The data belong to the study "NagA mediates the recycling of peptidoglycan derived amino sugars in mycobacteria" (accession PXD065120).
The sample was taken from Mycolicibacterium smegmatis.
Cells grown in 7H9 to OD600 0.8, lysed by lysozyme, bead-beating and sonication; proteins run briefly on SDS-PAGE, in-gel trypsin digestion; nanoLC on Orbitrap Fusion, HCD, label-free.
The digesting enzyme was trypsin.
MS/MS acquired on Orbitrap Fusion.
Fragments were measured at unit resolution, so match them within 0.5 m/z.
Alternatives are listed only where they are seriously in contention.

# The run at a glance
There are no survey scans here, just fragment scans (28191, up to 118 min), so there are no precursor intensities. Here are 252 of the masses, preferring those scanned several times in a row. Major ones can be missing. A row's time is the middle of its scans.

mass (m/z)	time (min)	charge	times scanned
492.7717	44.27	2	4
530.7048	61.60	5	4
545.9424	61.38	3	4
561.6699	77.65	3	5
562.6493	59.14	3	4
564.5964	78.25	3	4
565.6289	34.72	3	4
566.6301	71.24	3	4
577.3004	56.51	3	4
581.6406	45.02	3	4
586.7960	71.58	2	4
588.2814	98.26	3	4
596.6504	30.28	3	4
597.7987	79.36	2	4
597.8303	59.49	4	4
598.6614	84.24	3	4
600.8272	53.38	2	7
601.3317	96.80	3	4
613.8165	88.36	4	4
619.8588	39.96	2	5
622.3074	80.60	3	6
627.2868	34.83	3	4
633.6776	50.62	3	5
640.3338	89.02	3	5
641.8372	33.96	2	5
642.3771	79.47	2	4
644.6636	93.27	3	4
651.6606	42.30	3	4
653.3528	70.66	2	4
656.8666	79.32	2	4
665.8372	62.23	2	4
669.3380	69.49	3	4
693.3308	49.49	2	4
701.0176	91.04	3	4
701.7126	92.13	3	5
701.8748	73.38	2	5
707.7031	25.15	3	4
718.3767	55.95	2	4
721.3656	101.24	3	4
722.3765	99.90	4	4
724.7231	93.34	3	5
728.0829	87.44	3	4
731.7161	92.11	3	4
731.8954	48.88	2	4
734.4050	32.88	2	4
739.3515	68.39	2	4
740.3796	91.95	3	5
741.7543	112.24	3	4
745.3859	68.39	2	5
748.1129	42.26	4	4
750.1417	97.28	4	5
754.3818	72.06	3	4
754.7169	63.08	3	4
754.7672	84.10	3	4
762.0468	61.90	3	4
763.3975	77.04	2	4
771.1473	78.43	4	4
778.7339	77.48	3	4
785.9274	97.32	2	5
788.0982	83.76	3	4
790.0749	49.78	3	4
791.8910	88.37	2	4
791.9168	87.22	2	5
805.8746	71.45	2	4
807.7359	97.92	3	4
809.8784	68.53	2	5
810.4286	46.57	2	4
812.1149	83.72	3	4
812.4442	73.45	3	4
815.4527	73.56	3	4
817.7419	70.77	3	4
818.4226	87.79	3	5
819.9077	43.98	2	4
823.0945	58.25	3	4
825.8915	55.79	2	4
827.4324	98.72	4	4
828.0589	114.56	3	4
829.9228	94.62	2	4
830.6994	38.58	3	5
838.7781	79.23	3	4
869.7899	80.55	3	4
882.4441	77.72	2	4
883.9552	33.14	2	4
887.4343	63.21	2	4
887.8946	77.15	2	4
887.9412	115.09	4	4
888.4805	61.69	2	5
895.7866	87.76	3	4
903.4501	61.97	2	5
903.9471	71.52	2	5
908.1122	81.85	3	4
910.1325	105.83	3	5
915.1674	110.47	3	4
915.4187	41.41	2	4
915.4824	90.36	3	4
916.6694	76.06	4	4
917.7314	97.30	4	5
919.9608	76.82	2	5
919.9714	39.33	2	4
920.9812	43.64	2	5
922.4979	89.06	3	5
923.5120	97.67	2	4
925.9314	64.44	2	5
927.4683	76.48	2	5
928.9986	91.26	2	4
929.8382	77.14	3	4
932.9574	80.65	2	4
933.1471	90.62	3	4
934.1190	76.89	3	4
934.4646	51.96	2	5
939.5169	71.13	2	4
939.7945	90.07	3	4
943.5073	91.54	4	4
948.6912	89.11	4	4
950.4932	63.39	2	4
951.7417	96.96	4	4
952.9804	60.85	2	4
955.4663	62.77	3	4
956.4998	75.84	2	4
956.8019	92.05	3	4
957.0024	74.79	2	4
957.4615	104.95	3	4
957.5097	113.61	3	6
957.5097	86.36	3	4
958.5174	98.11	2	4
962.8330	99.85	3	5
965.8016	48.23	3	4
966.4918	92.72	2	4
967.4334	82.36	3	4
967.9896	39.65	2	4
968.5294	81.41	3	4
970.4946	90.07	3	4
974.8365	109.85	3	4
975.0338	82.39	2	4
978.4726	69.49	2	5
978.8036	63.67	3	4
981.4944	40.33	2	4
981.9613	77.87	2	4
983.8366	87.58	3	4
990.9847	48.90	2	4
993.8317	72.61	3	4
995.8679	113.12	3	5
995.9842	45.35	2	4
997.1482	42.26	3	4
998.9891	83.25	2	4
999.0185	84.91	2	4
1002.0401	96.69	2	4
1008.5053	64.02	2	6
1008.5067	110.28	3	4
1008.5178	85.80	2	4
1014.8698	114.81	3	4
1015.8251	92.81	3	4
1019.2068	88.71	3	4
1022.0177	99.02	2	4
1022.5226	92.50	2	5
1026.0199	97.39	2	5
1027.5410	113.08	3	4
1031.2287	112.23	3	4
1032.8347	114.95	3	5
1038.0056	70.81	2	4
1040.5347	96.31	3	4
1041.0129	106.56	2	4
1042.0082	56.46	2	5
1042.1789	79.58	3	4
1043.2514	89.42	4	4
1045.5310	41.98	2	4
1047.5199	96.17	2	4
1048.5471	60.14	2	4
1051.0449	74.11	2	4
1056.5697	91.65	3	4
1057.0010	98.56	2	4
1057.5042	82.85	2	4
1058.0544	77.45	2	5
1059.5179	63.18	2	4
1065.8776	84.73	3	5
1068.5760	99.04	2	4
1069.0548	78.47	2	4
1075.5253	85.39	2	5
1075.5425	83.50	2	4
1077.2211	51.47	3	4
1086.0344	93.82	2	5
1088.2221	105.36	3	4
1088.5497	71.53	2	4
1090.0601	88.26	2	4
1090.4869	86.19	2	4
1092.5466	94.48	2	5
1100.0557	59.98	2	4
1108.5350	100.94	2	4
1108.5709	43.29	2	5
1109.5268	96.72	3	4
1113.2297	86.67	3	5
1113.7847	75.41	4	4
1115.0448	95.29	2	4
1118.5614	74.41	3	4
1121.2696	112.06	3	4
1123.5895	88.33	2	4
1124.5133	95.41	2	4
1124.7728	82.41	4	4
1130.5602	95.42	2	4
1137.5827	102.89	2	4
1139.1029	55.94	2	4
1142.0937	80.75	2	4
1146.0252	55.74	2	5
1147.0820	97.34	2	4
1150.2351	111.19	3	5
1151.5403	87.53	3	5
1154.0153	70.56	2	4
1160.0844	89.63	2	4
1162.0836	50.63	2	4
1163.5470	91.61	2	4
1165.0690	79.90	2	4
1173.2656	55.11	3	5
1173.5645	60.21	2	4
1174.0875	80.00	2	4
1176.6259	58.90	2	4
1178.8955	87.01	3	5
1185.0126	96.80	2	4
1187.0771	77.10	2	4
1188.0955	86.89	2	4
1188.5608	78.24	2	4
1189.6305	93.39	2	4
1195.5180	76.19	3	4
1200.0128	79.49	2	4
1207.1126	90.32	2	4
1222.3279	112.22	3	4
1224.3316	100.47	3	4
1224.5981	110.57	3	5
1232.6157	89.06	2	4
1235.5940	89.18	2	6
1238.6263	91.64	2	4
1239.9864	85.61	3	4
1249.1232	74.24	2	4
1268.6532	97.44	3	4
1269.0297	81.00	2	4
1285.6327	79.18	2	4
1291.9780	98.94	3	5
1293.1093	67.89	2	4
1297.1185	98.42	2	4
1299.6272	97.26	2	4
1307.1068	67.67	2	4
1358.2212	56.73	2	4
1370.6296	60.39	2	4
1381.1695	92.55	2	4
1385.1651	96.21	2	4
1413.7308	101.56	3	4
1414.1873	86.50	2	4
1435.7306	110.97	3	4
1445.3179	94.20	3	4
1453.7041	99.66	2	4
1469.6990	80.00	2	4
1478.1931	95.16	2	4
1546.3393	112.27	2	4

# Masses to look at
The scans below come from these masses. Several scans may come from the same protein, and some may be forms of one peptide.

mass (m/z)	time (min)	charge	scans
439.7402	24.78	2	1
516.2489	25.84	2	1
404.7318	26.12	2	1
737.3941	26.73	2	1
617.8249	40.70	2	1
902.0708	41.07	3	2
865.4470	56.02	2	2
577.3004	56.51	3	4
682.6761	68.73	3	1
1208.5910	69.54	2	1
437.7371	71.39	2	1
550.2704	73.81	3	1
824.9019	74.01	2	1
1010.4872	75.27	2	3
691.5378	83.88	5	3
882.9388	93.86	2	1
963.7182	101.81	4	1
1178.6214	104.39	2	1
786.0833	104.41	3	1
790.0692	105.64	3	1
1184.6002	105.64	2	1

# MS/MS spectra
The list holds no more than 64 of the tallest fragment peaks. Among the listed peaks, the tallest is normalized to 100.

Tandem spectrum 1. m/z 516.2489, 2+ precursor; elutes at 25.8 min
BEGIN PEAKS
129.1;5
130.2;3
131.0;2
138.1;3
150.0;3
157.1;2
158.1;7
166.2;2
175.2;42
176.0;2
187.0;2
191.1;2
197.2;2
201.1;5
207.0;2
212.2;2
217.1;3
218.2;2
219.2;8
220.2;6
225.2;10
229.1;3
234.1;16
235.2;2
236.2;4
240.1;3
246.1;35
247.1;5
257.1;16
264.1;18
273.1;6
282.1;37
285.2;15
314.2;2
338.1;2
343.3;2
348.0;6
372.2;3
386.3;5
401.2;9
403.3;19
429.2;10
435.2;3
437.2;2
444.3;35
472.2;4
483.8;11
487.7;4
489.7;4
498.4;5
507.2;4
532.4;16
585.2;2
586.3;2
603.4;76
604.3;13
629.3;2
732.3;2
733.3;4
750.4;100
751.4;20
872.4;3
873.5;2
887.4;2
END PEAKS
Putative IDs: {"GSHFAELDR": "near certain"}
From: Uncharacterized protein MSMEG_2731/MSMEI_2664 (MSMEG_2731, A0QVX6)
Annotation:
y1-H2O: 157.1
y1: 175.2
b3-H2O: 264.1
y2-NH3: 273.1
b3: 282.1
y3-NH3: 386.3
a4: 401.2
y3: 403.3
b4: 429.2
y7^2: 444.3
y8^2: 487.7
y4: 532.4
y5-NH3: 586.3
y5: 603.4
y5 M+1: 604.3
b6: 629.3
y6-H2O: 732.3
y6-NH3: 733.3
y6: 750.4
y6 M+1: 751.4
y7: 887.4

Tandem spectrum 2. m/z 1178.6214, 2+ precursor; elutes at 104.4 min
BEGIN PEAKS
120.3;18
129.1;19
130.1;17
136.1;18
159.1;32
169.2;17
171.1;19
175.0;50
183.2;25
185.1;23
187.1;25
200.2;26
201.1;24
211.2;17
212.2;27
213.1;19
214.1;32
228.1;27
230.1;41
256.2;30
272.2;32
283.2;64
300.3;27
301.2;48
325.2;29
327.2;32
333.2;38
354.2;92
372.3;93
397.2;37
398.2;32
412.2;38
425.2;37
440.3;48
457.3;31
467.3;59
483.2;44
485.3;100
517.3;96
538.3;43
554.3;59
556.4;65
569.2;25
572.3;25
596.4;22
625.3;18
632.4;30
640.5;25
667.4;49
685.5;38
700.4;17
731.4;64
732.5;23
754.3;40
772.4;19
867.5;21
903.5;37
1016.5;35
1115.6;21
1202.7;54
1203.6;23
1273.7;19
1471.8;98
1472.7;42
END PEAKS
Putative IDs: {"SAAAALAESLPTASVLGDVDALSAR": "near certain"}
From: Uncharacterized protein MSMEG_2731/MSMEI_2664 (MSMEG_2731, A0QVX6)
Annotation:
b2: 159.1
y1: 175.0
b3-H2O: 212.2
y2-H2O: 228.1
b3: 230.1
b4-H2O: 283.2
b4: 301.2
y3: 333.2
b5-H2O: 354.2
b5: 372.3
a6: 457.3
b6-H2O: 467.3
b6: 485.3
y5: 517.3
b7-H2O: 538.3
b7: 556.4
y6: 632.4
b8-H2O: 667.4
b8: 685.5
y7: 731.4
y7 M+1: 732.5
b9-H2O: 754.3
b9: 772.4
b10-H2O: 867.5
y9: 903.5
y10: 1016.5
y11: 1115.6
y12: 1202.7
y12 M+1: 1203.6
y13: 1273.7
y15: 1471.8
y15 M+1: 1472.7

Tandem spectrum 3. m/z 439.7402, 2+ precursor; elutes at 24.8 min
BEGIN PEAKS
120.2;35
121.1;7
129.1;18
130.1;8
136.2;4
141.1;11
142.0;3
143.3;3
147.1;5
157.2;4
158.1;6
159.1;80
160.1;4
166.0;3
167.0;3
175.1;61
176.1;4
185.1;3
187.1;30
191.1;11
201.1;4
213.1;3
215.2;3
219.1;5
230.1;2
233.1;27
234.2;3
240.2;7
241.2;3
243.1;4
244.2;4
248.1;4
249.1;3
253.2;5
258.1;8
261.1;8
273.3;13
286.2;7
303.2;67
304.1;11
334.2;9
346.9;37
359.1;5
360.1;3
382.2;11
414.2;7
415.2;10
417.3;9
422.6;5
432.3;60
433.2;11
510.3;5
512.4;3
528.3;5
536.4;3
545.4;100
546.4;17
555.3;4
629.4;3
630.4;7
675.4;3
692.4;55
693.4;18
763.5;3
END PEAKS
Putative IDs: {"DAFLEKR": "near certain"}
From: 1,4-dihydroxy-2-naphthoyl-CoA synthase (menB, A0QRD3)
Annotation:
F immonium: 120.2
y1-H2O: 157.2
y1-NH3: 158.1
a2: 159.1
y1: 175.1
b2: 187.1
y4^2: 273.3
y2-NH3: 286.2
y2: 303.2
b3: 334.2
y5^2: 346.9
y6^2: 382.2
y3-NH3: 415.2
y3: 432.3
y3 M+1: 433.2
y4-NH3: 528.3
y4: 545.4
y4 M+1: 546.4
y5-NH3: 675.4
y5: 692.4
y5 M+1: 693.4
y6: 763.5

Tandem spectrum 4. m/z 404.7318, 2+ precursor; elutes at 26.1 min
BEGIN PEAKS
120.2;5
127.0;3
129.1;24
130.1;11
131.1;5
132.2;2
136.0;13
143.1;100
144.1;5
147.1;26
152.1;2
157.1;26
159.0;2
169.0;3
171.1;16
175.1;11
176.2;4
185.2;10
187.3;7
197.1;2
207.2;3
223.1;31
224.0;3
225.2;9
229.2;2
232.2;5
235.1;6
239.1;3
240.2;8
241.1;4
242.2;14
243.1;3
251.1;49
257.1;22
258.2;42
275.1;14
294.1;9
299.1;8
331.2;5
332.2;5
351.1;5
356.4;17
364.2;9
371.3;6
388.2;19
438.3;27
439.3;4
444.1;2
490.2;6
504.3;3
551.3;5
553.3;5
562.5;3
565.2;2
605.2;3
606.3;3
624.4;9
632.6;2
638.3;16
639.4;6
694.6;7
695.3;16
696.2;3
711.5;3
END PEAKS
Putative IDs: {"LAGEYKK": "likely", "AVSYLQK": "long shot"}
The evidence is split between these peptides.
From: Lon protease (lon, I7GBP3), if the peptide is right
Annotation (top candidate):
y1-H2O: 129.1
Y immonium: 136.0
y1: 147.1
a2: 157.1
b2: 185.2
b3-NH3: 225.2
b3: 242.2
y2-NH3: 258.2
b4: 371.3
y3: 438.3
y3 M+1: 439.3
y5-H2O: 606.3
y5: 624.4
y6: 695.3
y6 M+1: 696.2

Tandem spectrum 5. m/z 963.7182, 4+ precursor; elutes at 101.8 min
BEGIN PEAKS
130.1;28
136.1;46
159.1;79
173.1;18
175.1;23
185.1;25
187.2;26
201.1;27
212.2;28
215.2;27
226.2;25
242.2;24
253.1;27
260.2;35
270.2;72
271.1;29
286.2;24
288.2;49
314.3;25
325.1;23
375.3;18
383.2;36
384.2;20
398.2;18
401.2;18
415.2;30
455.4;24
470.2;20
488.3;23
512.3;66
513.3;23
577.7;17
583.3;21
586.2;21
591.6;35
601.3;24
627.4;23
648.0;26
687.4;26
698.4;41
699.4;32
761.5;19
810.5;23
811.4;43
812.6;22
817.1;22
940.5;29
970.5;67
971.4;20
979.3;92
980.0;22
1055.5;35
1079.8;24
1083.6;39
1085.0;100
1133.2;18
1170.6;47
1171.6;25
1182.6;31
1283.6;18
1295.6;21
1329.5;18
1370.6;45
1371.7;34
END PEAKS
Putative IDs: {"WTLAEPNGEQAYLDGHLPGAVYVSLDDELADHTVR": "near certain"}
From: Sulfurtransferase (MSMEG_3238, A0QXB3)
Annotation:
Y immonium: 136.1
W immonium: 159.1
y1: 175.1
a2: 260.2
b2-H2O: 270.2
b2: 288.2
y5^2: 314.3
y3: 375.3
b3: 401.2
y4: 512.3
y4 M+1: 513.3
b5-H2O: 583.3
b5: 601.3
y5: 627.4
y6 or b6: 698.4
y7: 811.4
y7 M+1: 812.6
y14^2: 817.1
y8: 940.5
y18^2: 979.3
y9: 1055.5
y30^3: 1085.0
y10: 1170.6
y10 M+1: 1171.6
y11: 1283.6
y12: 1370.6
y12 M+1: 1371.7

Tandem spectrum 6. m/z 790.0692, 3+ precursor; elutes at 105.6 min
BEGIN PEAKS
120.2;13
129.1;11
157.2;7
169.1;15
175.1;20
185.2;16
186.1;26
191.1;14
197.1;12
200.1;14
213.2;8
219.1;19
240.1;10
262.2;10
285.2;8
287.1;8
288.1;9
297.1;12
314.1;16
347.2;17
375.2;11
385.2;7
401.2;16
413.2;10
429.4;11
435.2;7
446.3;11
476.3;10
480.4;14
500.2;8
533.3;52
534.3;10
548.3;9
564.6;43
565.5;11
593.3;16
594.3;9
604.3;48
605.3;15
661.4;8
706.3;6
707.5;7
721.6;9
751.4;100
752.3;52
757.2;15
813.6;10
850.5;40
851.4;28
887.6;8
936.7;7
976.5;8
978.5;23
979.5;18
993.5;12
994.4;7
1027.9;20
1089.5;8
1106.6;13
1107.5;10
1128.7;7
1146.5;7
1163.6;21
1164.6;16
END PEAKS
Putative IDs: {"FAFNLIDDGLVGQQVFAGEATR": "near certain"}
From: 1,4-dihydroxy-2-naphthoyl-CoA synthase (menB, A0QRD3)
Annotation:
y1-H2O: 157.2
y1: 175.1
a2: 191.1
b2: 219.1
y3: 347.2
y4: 476.3
y5: 533.3
y5 M+1: 534.3
b5: 593.3
y6: 604.3
y6 M+1: 605.3
b6: 706.3
y7: 751.4
y7 M+1: 752.3
y8: 850.5
y8 M+1: 851.4
b9-NH3: 976.5
y9: 978.5
b9: 993.5
b9 M+1: 994.4
y10 or b10: 1106.6
y11-NH3: 1146.5
y11: 1163.6
y11 M+1: 1164.6

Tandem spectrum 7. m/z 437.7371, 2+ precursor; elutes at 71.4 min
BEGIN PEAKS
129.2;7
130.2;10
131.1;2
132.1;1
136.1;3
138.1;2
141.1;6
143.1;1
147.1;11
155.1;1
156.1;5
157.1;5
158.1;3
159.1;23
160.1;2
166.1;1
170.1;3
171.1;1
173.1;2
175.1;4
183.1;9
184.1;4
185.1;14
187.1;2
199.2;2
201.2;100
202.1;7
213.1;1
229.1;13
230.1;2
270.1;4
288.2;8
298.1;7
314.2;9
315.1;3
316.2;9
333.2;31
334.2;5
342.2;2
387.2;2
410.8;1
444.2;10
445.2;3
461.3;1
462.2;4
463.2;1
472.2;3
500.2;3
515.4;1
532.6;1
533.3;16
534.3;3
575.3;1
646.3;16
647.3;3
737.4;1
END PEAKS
Putative IDs: {"DLLAEWK": "near certain"}
From: Uncharacterized protein MSMEG_2731/MSMEI_2664 (MSMEG_2731, A0QVX6)
Annotation:
y1-H2O: 129.2
y1-NH3: 130.2
y1: 147.1
W immonium: 159.1
a2: 201.2
b2: 229.1
a3: 314.2
y2-NH3: 316.2
y2: 333.2
y3-H2O: 444.2
y3: 462.2
y3 M+1: 463.2
y4: 533.3
y4 M+1: 534.3
y5: 646.3
y5 M+1: 647.3

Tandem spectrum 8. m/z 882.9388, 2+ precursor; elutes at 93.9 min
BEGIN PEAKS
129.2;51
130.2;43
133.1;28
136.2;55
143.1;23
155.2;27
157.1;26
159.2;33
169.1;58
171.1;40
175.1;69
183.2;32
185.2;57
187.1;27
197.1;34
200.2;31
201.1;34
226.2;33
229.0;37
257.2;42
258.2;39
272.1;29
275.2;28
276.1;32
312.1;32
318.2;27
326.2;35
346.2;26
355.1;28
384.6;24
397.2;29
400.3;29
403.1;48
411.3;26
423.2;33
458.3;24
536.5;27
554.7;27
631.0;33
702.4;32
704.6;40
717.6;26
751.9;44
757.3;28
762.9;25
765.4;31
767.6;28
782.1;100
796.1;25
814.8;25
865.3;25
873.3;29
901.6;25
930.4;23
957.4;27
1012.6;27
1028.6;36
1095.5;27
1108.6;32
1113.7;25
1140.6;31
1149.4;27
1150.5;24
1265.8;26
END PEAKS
Putative IDs: {"TTPPVEGAFYWLNNR": "near certain"}
From: L,D-TPase catalytic domain-containing protein (MSMEI_4629, I7GE17)
Annotation:
Y immonium: 136.2
y1-H2O: 157.1
W immonium: 159.2
y1 or a2: 175.1
b2-H2O: 185.2
a3 or y2-NH3: 272.1
b4: 397.2
y3: 403.1
y5: 702.4
y13^2: 782.1
y6: 865.3
y7: 1012.6
y9: 1140.6

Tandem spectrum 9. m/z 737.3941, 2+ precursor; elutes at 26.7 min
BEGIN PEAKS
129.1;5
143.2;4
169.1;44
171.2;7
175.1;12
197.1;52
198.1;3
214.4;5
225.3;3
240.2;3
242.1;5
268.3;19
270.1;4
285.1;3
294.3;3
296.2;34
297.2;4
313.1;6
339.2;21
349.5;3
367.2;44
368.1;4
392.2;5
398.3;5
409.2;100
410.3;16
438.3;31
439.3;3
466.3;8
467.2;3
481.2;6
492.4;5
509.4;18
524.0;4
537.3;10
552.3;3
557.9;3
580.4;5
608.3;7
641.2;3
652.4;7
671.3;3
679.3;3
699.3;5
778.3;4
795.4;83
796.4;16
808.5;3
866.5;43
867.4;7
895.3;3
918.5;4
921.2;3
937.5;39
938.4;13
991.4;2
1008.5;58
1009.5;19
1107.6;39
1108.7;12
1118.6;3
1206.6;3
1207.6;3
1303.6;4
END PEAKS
Putative IDs: {"VAPVVAAAPSSDPHR": "near certain"}
From: Uncharacterized protein MSMEG_2731/MSMEI_2664 (MSMEG_2731, A0QVX6)
Annotation:
a2: 143.2
b2: 171.2
y1: 175.1
a3: 240.2
b3: 268.3
y2-H2O: 294.3
a4: 339.2
b4: 367.2
b4 M+1: 368.1
y3-NH3: 392.2
y7^2: 398.3
y3: 409.2
y3 M+1: 410.3
a5: 438.3
b5: 466.3
b5 M+1: 467.2
a6: 509.4
b6: 537.3
a7: 580.4
b7: 608.3
y13^2: 652.4
b8: 679.3
y7-NH3: 778.3
y7: 795.4
y7 M+1: 796.4
y8: 866.5
y8 M+1: 867.4
y9: 937.5
y9 M+1: 938.4
y10-NH3: 991.4
y10: 1008.5
y10 M+1: 1009.5
y11: 1107.6
y11 M+1: 1108.7
y12: 1206.6
y12 M+1: 1207.6
y13: 1303.6

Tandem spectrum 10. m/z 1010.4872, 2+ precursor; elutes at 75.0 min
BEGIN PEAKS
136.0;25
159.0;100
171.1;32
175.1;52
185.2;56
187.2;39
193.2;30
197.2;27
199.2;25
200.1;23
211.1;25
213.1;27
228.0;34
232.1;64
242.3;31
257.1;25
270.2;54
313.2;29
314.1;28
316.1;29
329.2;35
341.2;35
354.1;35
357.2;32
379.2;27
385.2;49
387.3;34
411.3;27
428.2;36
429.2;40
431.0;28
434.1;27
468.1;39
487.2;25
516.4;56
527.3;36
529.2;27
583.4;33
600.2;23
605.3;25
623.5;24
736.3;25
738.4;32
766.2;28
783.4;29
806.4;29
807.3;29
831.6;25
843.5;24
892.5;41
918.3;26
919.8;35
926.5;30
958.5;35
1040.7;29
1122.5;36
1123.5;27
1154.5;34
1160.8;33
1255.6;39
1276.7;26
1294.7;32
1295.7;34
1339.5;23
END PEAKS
Putative IDs: {"VIGAWQAGDTESAFAHFGR": "near certain"}
From: Uncharacterized protein MSMEG_2731/MSMEI_2664 (MSMEG_2731, A0QVX6)
Annotation:
W immonium: 159.0
y1: 175.1
a2: 185.2
b2: 213.1
y2: 232.1
a3: 242.3
b3: 270.2
a4: 313.2
b4: 341.2
y3: 379.2
y4: 516.4
b5: 527.3
b8: 783.4
y15-H2O^2: 831.6
y8: 892.5
y10: 1122.5
y10 M+1: 1123.5
y12: 1294.7

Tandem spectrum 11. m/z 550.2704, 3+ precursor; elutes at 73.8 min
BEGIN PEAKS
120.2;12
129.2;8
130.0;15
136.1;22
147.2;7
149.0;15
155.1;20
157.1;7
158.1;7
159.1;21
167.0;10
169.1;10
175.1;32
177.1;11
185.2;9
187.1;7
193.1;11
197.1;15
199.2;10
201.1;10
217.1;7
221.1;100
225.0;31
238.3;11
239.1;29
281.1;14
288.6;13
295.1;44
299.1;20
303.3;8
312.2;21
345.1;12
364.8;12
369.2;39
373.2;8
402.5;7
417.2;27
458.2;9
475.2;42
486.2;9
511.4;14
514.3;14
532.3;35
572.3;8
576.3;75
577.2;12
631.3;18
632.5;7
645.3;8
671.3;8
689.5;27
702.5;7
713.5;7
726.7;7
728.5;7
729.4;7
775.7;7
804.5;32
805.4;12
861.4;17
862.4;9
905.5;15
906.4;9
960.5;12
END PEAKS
Putative IDs: {"VPGFDDLTDITYHR": "near certain"}
From: 1,4-dihydroxy-2-naphthoyl-CoA synthase (menB, A0QRD3)
Annotation:
F immonium: 120.2
Y immonium: 136.1
y1-NH3: 158.1
a2: 169.1
y1: 175.1
b2: 197.1
y3^2: 238.3
y2: 312.2
y10^3: 417.2
y3-NH3: 458.2
y3: 475.2
y4: 576.3
y4 M+1: 577.2
b6: 631.3
b6 M+1: 632.5
y5: 689.5
y12^2: 726.7
y13^2: 775.7
y6: 804.5
y6 M+1: 805.4
y7: 905.5
y7 M+1: 906.4
b9: 960.5

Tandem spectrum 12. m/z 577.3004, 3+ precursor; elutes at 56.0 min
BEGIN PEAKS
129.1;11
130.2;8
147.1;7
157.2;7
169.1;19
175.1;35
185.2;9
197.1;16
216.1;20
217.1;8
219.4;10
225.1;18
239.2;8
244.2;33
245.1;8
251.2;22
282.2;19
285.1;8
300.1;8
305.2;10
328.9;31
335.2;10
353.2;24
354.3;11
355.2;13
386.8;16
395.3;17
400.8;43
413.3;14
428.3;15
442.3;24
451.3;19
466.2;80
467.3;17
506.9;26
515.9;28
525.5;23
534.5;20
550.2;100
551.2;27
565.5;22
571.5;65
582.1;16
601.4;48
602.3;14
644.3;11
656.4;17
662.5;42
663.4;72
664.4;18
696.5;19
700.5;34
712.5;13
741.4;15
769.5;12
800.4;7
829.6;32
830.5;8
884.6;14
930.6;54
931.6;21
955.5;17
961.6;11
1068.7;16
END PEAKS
Putative IDs: {"RYDDLHTEVALLER": "near certain"}
From: Uncharacterized protein MSMEG_2731/MSMEI_2664 (MSMEG_2731, A0QVX6)
Annotation:
a1: 129.1
y1-H2O: 157.2
y1: 175.1
b6^2: 400.8
b7-H2O^2: 442.3
b7^2: 451.3
y8^2: 466.2
b8-H2O^2: 506.9
b8^2: 515.9
y9-H2O^2 or y13^3: 525.5
y9^2: 534.5
b4: 550.2
b4 M+1: 551.2
b9^2: 565.5
prec-H2O^3: 571.5
y5: 601.4
y5 M+1: 602.3
b5: 663.4
b5 M+1: 664.4
y6: 700.5
b13-H2O^2: 769.5
b6: 800.4
y7: 829.6
y7 M+1: 830.5
y8: 930.6
y8 M+1: 931.6

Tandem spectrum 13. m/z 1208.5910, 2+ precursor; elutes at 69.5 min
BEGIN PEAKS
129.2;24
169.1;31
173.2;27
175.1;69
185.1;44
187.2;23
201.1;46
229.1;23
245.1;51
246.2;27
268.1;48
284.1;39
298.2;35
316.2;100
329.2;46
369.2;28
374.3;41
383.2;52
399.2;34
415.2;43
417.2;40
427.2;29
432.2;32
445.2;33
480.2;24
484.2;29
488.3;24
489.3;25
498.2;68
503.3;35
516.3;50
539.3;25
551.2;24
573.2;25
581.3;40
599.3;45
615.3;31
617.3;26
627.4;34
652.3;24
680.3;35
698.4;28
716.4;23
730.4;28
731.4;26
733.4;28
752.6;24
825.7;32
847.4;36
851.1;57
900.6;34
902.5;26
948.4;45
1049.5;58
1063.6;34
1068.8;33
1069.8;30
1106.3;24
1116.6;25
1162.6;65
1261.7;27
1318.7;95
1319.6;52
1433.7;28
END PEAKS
Putative IDs: {"NNGMTVVVISHDFTGLEGLC(cam)PR": "very likely"}
From: Transmembrane ATP-binding protein ABC transporter (MSMEI_4360, I7FHG3)
Annotation:
y1: 175.1
a2: 201.1
b2: 229.1
b3-H2O: 268.1
b4-H2O: 399.2
b4: 417.2
y3: 432.2
b6-H2O: 599.3
b6: 617.3
b7-H2O: 698.4
b7: 716.4
y15^2: 851.1
y16^2 or a9: 900.6

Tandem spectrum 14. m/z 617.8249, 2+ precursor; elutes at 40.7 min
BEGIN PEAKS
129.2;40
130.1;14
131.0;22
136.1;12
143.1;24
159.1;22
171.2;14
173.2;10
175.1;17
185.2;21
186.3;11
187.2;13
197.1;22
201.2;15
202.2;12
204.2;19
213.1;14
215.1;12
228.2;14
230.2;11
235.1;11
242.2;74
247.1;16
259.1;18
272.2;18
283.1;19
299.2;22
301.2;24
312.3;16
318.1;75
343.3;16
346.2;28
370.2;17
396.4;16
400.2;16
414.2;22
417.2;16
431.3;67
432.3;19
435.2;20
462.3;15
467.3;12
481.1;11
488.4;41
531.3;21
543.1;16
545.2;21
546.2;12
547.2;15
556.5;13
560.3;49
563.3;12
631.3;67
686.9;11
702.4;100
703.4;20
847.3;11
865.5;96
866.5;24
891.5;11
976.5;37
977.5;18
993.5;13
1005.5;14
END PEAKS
Putative IDs: {"AGLQYAAEINGK": "near certain"}
From: 1,4-dihydroxy-2-naphthoyl-CoA synthase (menB, A0QRD3)
Annotation:
b2 or y1-H2O: 129.2
Y immonium: 136.1
y2: 204.2
b3: 242.2
y3: 318.1
b4: 370.2
y4-NH3: 414.2
y4: 431.3
y4 M+1: 432.3
y9-H2O^2: 488.4
y5: 560.3
y6: 631.3
y7: 702.4
y7 M+1: 703.4
y8: 865.5
y8 M+1: 866.5
y9-NH3: 976.5
y9-NH3 M+1: 977.5
y9: 993.5

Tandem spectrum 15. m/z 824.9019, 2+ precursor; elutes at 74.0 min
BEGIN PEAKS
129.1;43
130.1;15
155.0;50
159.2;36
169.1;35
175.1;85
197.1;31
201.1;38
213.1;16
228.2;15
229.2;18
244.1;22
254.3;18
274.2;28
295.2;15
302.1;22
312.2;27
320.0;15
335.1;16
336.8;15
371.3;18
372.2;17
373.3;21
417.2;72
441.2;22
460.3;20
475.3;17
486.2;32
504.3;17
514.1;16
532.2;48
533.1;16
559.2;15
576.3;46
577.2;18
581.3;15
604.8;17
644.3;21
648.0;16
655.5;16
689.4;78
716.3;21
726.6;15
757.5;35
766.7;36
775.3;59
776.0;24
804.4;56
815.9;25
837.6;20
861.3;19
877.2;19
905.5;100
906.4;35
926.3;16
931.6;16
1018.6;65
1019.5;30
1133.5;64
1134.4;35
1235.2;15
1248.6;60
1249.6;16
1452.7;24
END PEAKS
The same neutral mass as scan 11, in a different charge state and at about the same time. Shared peaks include that scan's y1, y2, y3, y4, y5, y6, y7 and y13^2.
Putative IDs: {"VPGFDDLTDITYHR": "near certain"}
From: 1,4-dihydroxy-2-naphthoyl-CoA synthase (menB, A0QRD3)
Annotation:
a2: 169.1
y1: 175.1
b2: 197.1
b3: 254.3
y2-NH3: 295.2
y2: 312.2
a4: 373.3
y3: 475.3
y4-NH3: 559.2
y4: 576.3
y4 M+1: 577.2
y5: 689.4
y13^2: 775.3
y6: 804.4
prec-H2O^2: 815.9
y7: 905.5
y7 M+1: 906.4
y8: 1018.6
y8 M+1: 1019.5
y9: 1133.5
y9 M+1: 1134.4
y10: 1248.6
y10 M+1: 1249.6
y12: 1452.7

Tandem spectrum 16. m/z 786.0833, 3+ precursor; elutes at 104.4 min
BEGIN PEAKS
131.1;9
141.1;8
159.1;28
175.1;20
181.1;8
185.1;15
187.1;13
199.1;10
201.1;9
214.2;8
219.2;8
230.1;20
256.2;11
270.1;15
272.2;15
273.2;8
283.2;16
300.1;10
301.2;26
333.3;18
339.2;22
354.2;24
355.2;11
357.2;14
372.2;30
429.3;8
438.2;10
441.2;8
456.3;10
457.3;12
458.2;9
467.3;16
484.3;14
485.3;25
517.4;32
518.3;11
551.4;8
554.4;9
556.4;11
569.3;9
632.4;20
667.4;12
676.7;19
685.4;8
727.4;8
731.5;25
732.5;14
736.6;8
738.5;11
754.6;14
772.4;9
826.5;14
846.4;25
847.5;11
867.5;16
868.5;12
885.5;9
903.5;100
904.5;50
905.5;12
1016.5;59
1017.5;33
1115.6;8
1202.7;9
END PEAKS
The same neutral mass as scan 2, in a different charge state and at about the same time. Shared peaks include that scan's y3, y5, y6, y7, y9, y10, y11 and y12.
Putative IDs: {"SAAAALAESLPTASVLGDVDALSAR": "near certain"}
From: Uncharacterized protein MSMEG_2731/MSMEI_2664 (MSMEG_2731, A0QVX6)
Annotation:
a2: 131.1
b2-H2O: 141.1
b2: 159.1
y1: 175.1
b3: 230.1
b4-H2O: 283.2
b4: 301.2
y3: 333.3
b5-H2O: 354.2
b5: 372.2
y4-NH3: 429.3
a6: 457.3
b6-H2O: 467.3
b6: 485.3
y5: 517.4
y5 M+1: 518.3
b7: 556.4
y6: 632.4
b8-H2O: 667.4
b8: 685.4
y7: 731.5
y7 M+1: 732.5
y15^2: 736.6
b9: 772.4
y8: 846.4
y8 M+1: 847.5
b10-H2O: 867.5
b10: 885.5
y9: 903.5
y9 M+1: 904.5
y10: 1016.5
y10 M+1: 1017.5
y11: 1115.6
y12: 1202.7

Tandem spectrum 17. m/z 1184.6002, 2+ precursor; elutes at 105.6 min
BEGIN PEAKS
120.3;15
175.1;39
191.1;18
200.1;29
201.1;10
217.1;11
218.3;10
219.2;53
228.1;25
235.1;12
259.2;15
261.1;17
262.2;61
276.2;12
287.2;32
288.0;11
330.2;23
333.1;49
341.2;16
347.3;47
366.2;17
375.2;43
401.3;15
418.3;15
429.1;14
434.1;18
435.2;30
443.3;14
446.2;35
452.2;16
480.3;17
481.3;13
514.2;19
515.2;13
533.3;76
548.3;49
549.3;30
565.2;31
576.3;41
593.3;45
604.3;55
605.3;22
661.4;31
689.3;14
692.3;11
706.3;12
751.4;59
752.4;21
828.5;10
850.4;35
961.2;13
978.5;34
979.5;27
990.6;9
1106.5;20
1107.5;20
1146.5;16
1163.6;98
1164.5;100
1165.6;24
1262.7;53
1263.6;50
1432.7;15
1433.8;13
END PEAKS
The same neutral mass as scan 6, in a different charge state and at about the same time. The peaks in common include that scan's y1, y3, y5, y6, y7, y8, y9 and y11.
Putative IDs: {"FAFNLIDDGLVGQQVFAGEATR": "near certain"}
From: 1,4-dihydroxy-2-naphthoyl-CoA synthase (menB, A0QRD3)
Annotation:
y1: 175.1
a2: 191.1
b2: 219.2
y2-NH3: 259.2
y2: 276.2
y3-NH3: 330.2
y3: 347.3
b3: 366.2
a4: 452.2
b4: 480.3
y5: 533.3
b5-NH3: 576.3
b5: 593.3
y6: 604.3
y6 M+1: 605.3
b6-NH3: 689.3
b6: 706.3
y7: 751.4
y7 M+1: 752.4
y8: 850.4
y9: 978.5
y10 or b10: 1106.5
y11-NH3: 1146.5
y11: 1163.6
y12: 1262.7
y12 M+1: 1263.6
y14: 1432.7
y14 M+1: 1433.8

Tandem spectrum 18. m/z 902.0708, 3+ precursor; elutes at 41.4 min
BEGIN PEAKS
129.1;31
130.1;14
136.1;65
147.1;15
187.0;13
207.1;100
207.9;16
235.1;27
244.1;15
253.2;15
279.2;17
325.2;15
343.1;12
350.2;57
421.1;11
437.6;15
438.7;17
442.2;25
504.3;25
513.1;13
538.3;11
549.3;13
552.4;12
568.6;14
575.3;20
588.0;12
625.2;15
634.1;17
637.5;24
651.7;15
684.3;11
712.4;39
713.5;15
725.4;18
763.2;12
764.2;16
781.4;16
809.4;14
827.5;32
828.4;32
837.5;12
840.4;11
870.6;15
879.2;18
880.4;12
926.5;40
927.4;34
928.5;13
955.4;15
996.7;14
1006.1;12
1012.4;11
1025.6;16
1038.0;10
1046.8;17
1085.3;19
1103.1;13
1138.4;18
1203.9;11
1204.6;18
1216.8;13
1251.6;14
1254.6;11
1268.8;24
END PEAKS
Putative IDs: {"AYDAQTM(ox)HQM(ox)GAVNEVVDHADLEK": "near certain"}
From: 1,4-dihydroxy-2-naphthoyl-CoA synthase (menB, A0QRD3)
Annotation:
y1-H2O: 129.1
Y immonium: 136.1
y1: 147.1
a2: 207.1
b2: 235.1
b3: 350.2
b4: 421.1
y4: 504.3
b5: 549.3
y5: 575.3
b11^2: 634.1
y12^2: 684.3
y6: 712.4
y6 M+1: 713.5
y7-H2O: 809.4
y7: 827.5
b15^2: 840.4
y8: 926.5
y9: 1025.6
y11-NH3: 1251.6
y11: 1268.8

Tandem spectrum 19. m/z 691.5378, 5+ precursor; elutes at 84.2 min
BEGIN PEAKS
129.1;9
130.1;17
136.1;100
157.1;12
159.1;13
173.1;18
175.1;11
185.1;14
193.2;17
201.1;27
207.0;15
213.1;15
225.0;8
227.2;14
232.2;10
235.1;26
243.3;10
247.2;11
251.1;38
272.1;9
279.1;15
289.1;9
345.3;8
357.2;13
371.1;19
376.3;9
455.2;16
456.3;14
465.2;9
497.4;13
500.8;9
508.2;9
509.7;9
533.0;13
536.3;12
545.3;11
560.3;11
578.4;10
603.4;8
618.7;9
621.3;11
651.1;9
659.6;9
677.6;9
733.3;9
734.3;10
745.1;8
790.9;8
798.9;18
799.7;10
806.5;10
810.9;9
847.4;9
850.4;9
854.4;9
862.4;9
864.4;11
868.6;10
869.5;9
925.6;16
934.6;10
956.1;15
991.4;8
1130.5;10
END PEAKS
Putative IDs: {"AEYTLPELDYDYAALEPHISGQINEIHHSK": "very likely"}
From: Superoxide dismutase (MSMEG_6636, A0R6Q7)
Annotation:
y1-H2O: 129.1
y1-NH3: 130.1
Y immonium: 136.1
a2: 173.1
b2: 201.1
y3: 371.1
b4: 465.2
y4: 508.2
b5-H2O: 560.3
b5: 578.4
y5-H2O: 603.4
y5: 621.3
y7-NH3: 847.4
y7: 864.4
y20^2: 1130.5

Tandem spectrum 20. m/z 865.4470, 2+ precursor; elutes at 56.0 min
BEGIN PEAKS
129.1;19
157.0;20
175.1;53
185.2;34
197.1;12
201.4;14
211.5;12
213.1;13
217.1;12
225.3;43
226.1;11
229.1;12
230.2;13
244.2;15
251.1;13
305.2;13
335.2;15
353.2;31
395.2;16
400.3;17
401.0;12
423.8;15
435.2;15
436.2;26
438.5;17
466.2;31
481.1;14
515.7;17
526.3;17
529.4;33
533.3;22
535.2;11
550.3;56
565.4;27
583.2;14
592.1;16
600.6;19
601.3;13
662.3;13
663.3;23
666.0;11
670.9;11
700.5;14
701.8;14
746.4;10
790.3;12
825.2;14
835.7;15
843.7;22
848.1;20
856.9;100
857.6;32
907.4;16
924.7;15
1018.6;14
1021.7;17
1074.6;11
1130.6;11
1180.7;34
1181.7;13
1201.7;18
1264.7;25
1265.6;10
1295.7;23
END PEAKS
The same neutral mass as scan 12, at another charge and at about the same time. Recurring here: that scan's b4, b5, b9^2, y1, y5, y6 and y8^2.
Putative IDs: {"RYDDLHTEVALLER": "near certain"}
From: Uncharacterized protein MSMEG_2731/MSMEI_2664 (MSMEG_2731, A0QVX6)
Annotation:
a1: 129.1
y1-H2O: 157.0
y1: 175.1
y3-NH3: 400.3
b3: 435.2
y8^2: 466.2
b4-NH3: 533.3
b4: 550.3
b9^2: 565.4
y5: 601.3
b5: 663.3
y6: 700.5
prec-H2O^2: 856.9
y10: 1180.7
y10 M+1: 1181.7
y11 or b11-H2O: 1295.7

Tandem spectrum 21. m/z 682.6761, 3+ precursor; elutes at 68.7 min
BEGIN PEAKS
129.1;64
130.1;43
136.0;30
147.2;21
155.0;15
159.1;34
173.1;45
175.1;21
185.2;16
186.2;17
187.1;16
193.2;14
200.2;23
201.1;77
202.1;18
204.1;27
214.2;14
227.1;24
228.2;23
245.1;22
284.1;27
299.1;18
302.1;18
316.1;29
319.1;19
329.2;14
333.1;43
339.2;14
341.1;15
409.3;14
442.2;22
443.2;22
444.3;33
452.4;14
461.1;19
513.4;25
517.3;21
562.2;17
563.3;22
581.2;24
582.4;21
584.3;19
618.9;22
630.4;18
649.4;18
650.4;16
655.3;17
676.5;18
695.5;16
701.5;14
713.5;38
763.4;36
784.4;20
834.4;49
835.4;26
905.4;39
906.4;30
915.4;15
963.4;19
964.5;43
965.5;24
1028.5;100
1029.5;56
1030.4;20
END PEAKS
Putative IDs: {"KEALAAEAEDIAANSTQWK": "near certain"}
From: Uncharacterized protein MSMEG_2731/MSMEI_2664 (MSMEG_2731, A0QVX6)
Annotation:
y1-H2O: 129.1
y1: 147.2
W immonium: 159.1
b3: 329.2
y2: 333.1
b4: 442.2
y3-NH3: 444.3
y3: 461.1
b5: 513.4
y4: 562.2
b6: 584.3
y5: 649.4
b7: 713.5
y6: 763.4
b8: 784.4
y7: 834.4
y7 M+1: 835.4
y8: 905.4
b10: 1028.5
b10 M+1: 1029.5

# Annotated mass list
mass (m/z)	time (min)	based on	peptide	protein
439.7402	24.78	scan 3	DAFLEKR	menB
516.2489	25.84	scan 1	GSHFAELDR	MSMEG_2731
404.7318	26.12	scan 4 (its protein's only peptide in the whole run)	LAGEYKK (uncertain)	lon, if the peptide is right (rests on one peptide)
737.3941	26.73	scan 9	VAPVVAAAPSSDPHR	MSMEG_2731
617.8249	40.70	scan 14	AGLQYAAEINGK	menB
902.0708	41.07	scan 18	AYDAQTM(ox)HQM(ox)GAVNEVVDHADLEK	menB
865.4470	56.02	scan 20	RYDDLHTEVALLER	MSMEG_2731
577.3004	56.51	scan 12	RYDDLHTEVALLER	MSMEG_2731
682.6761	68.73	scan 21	KEALAAEAEDIAANSTQWK	MSMEG_2731
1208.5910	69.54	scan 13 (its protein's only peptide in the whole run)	NNGMTVVVISHDFTGLEGLC(cam)PR	Transmembrane ATP-binding protein ABC transporter (I7FHG3) (rests on one peptide)
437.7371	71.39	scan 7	DLLAEWK	MSMEG_2731
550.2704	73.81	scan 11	VPGFDDLTDITYHR	menB
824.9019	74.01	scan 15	VPGFDDLTDITYHR	menB
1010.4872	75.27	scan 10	VIGAWQAGDTESAFAHFGR	MSMEG_2731
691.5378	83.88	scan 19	AEYTLPELDYDYAALEPHISGQINEIHHSK	Superoxide dismutase (A0R6Q7)
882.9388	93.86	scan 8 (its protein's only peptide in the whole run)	TTPPVEGAFYWLNNR	L,D-TPase catalytic domain-containing protein (I7GE17) (rests on one peptide)
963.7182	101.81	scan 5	WTLAEPNGEQAYLDGHLPGAVYVSLDDELADHTVR	Sulfurtransferase (A0QXB3)
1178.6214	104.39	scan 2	SAAAALAESLPTASVLGDVDALSAR	MSMEG_2731
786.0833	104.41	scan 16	SAAAALAESLPTASVLGDVDALSAR	MSMEG_2731
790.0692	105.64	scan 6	FAFNLIDDGLVGQQVFAGEATR	menB
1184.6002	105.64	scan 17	FAFNLIDDGLVGQQVFAGEATR	menB

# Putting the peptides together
- Scans 1, 2, 7, 9, 10, 12, 16, 20 and 21: 7 peptides of Uncharacterized protein MSMEG_2731/MSMEI_2664 (MSMEG_2731, A0QVX6). These scans cover residues 44-58, 78-110, 124-148, 178-196, 239-247 and 281-287 of its 454 residues.
- Scans 3, 6, 11, 14, 15, 17 and 18: 5 peptides of 1,4-dihydroxy-2-naphthoyl-CoA synthase (menB, A0QRD3). These scans cover residues 19-32, 213-248, 258-279 and 292-298 of its 309 residues.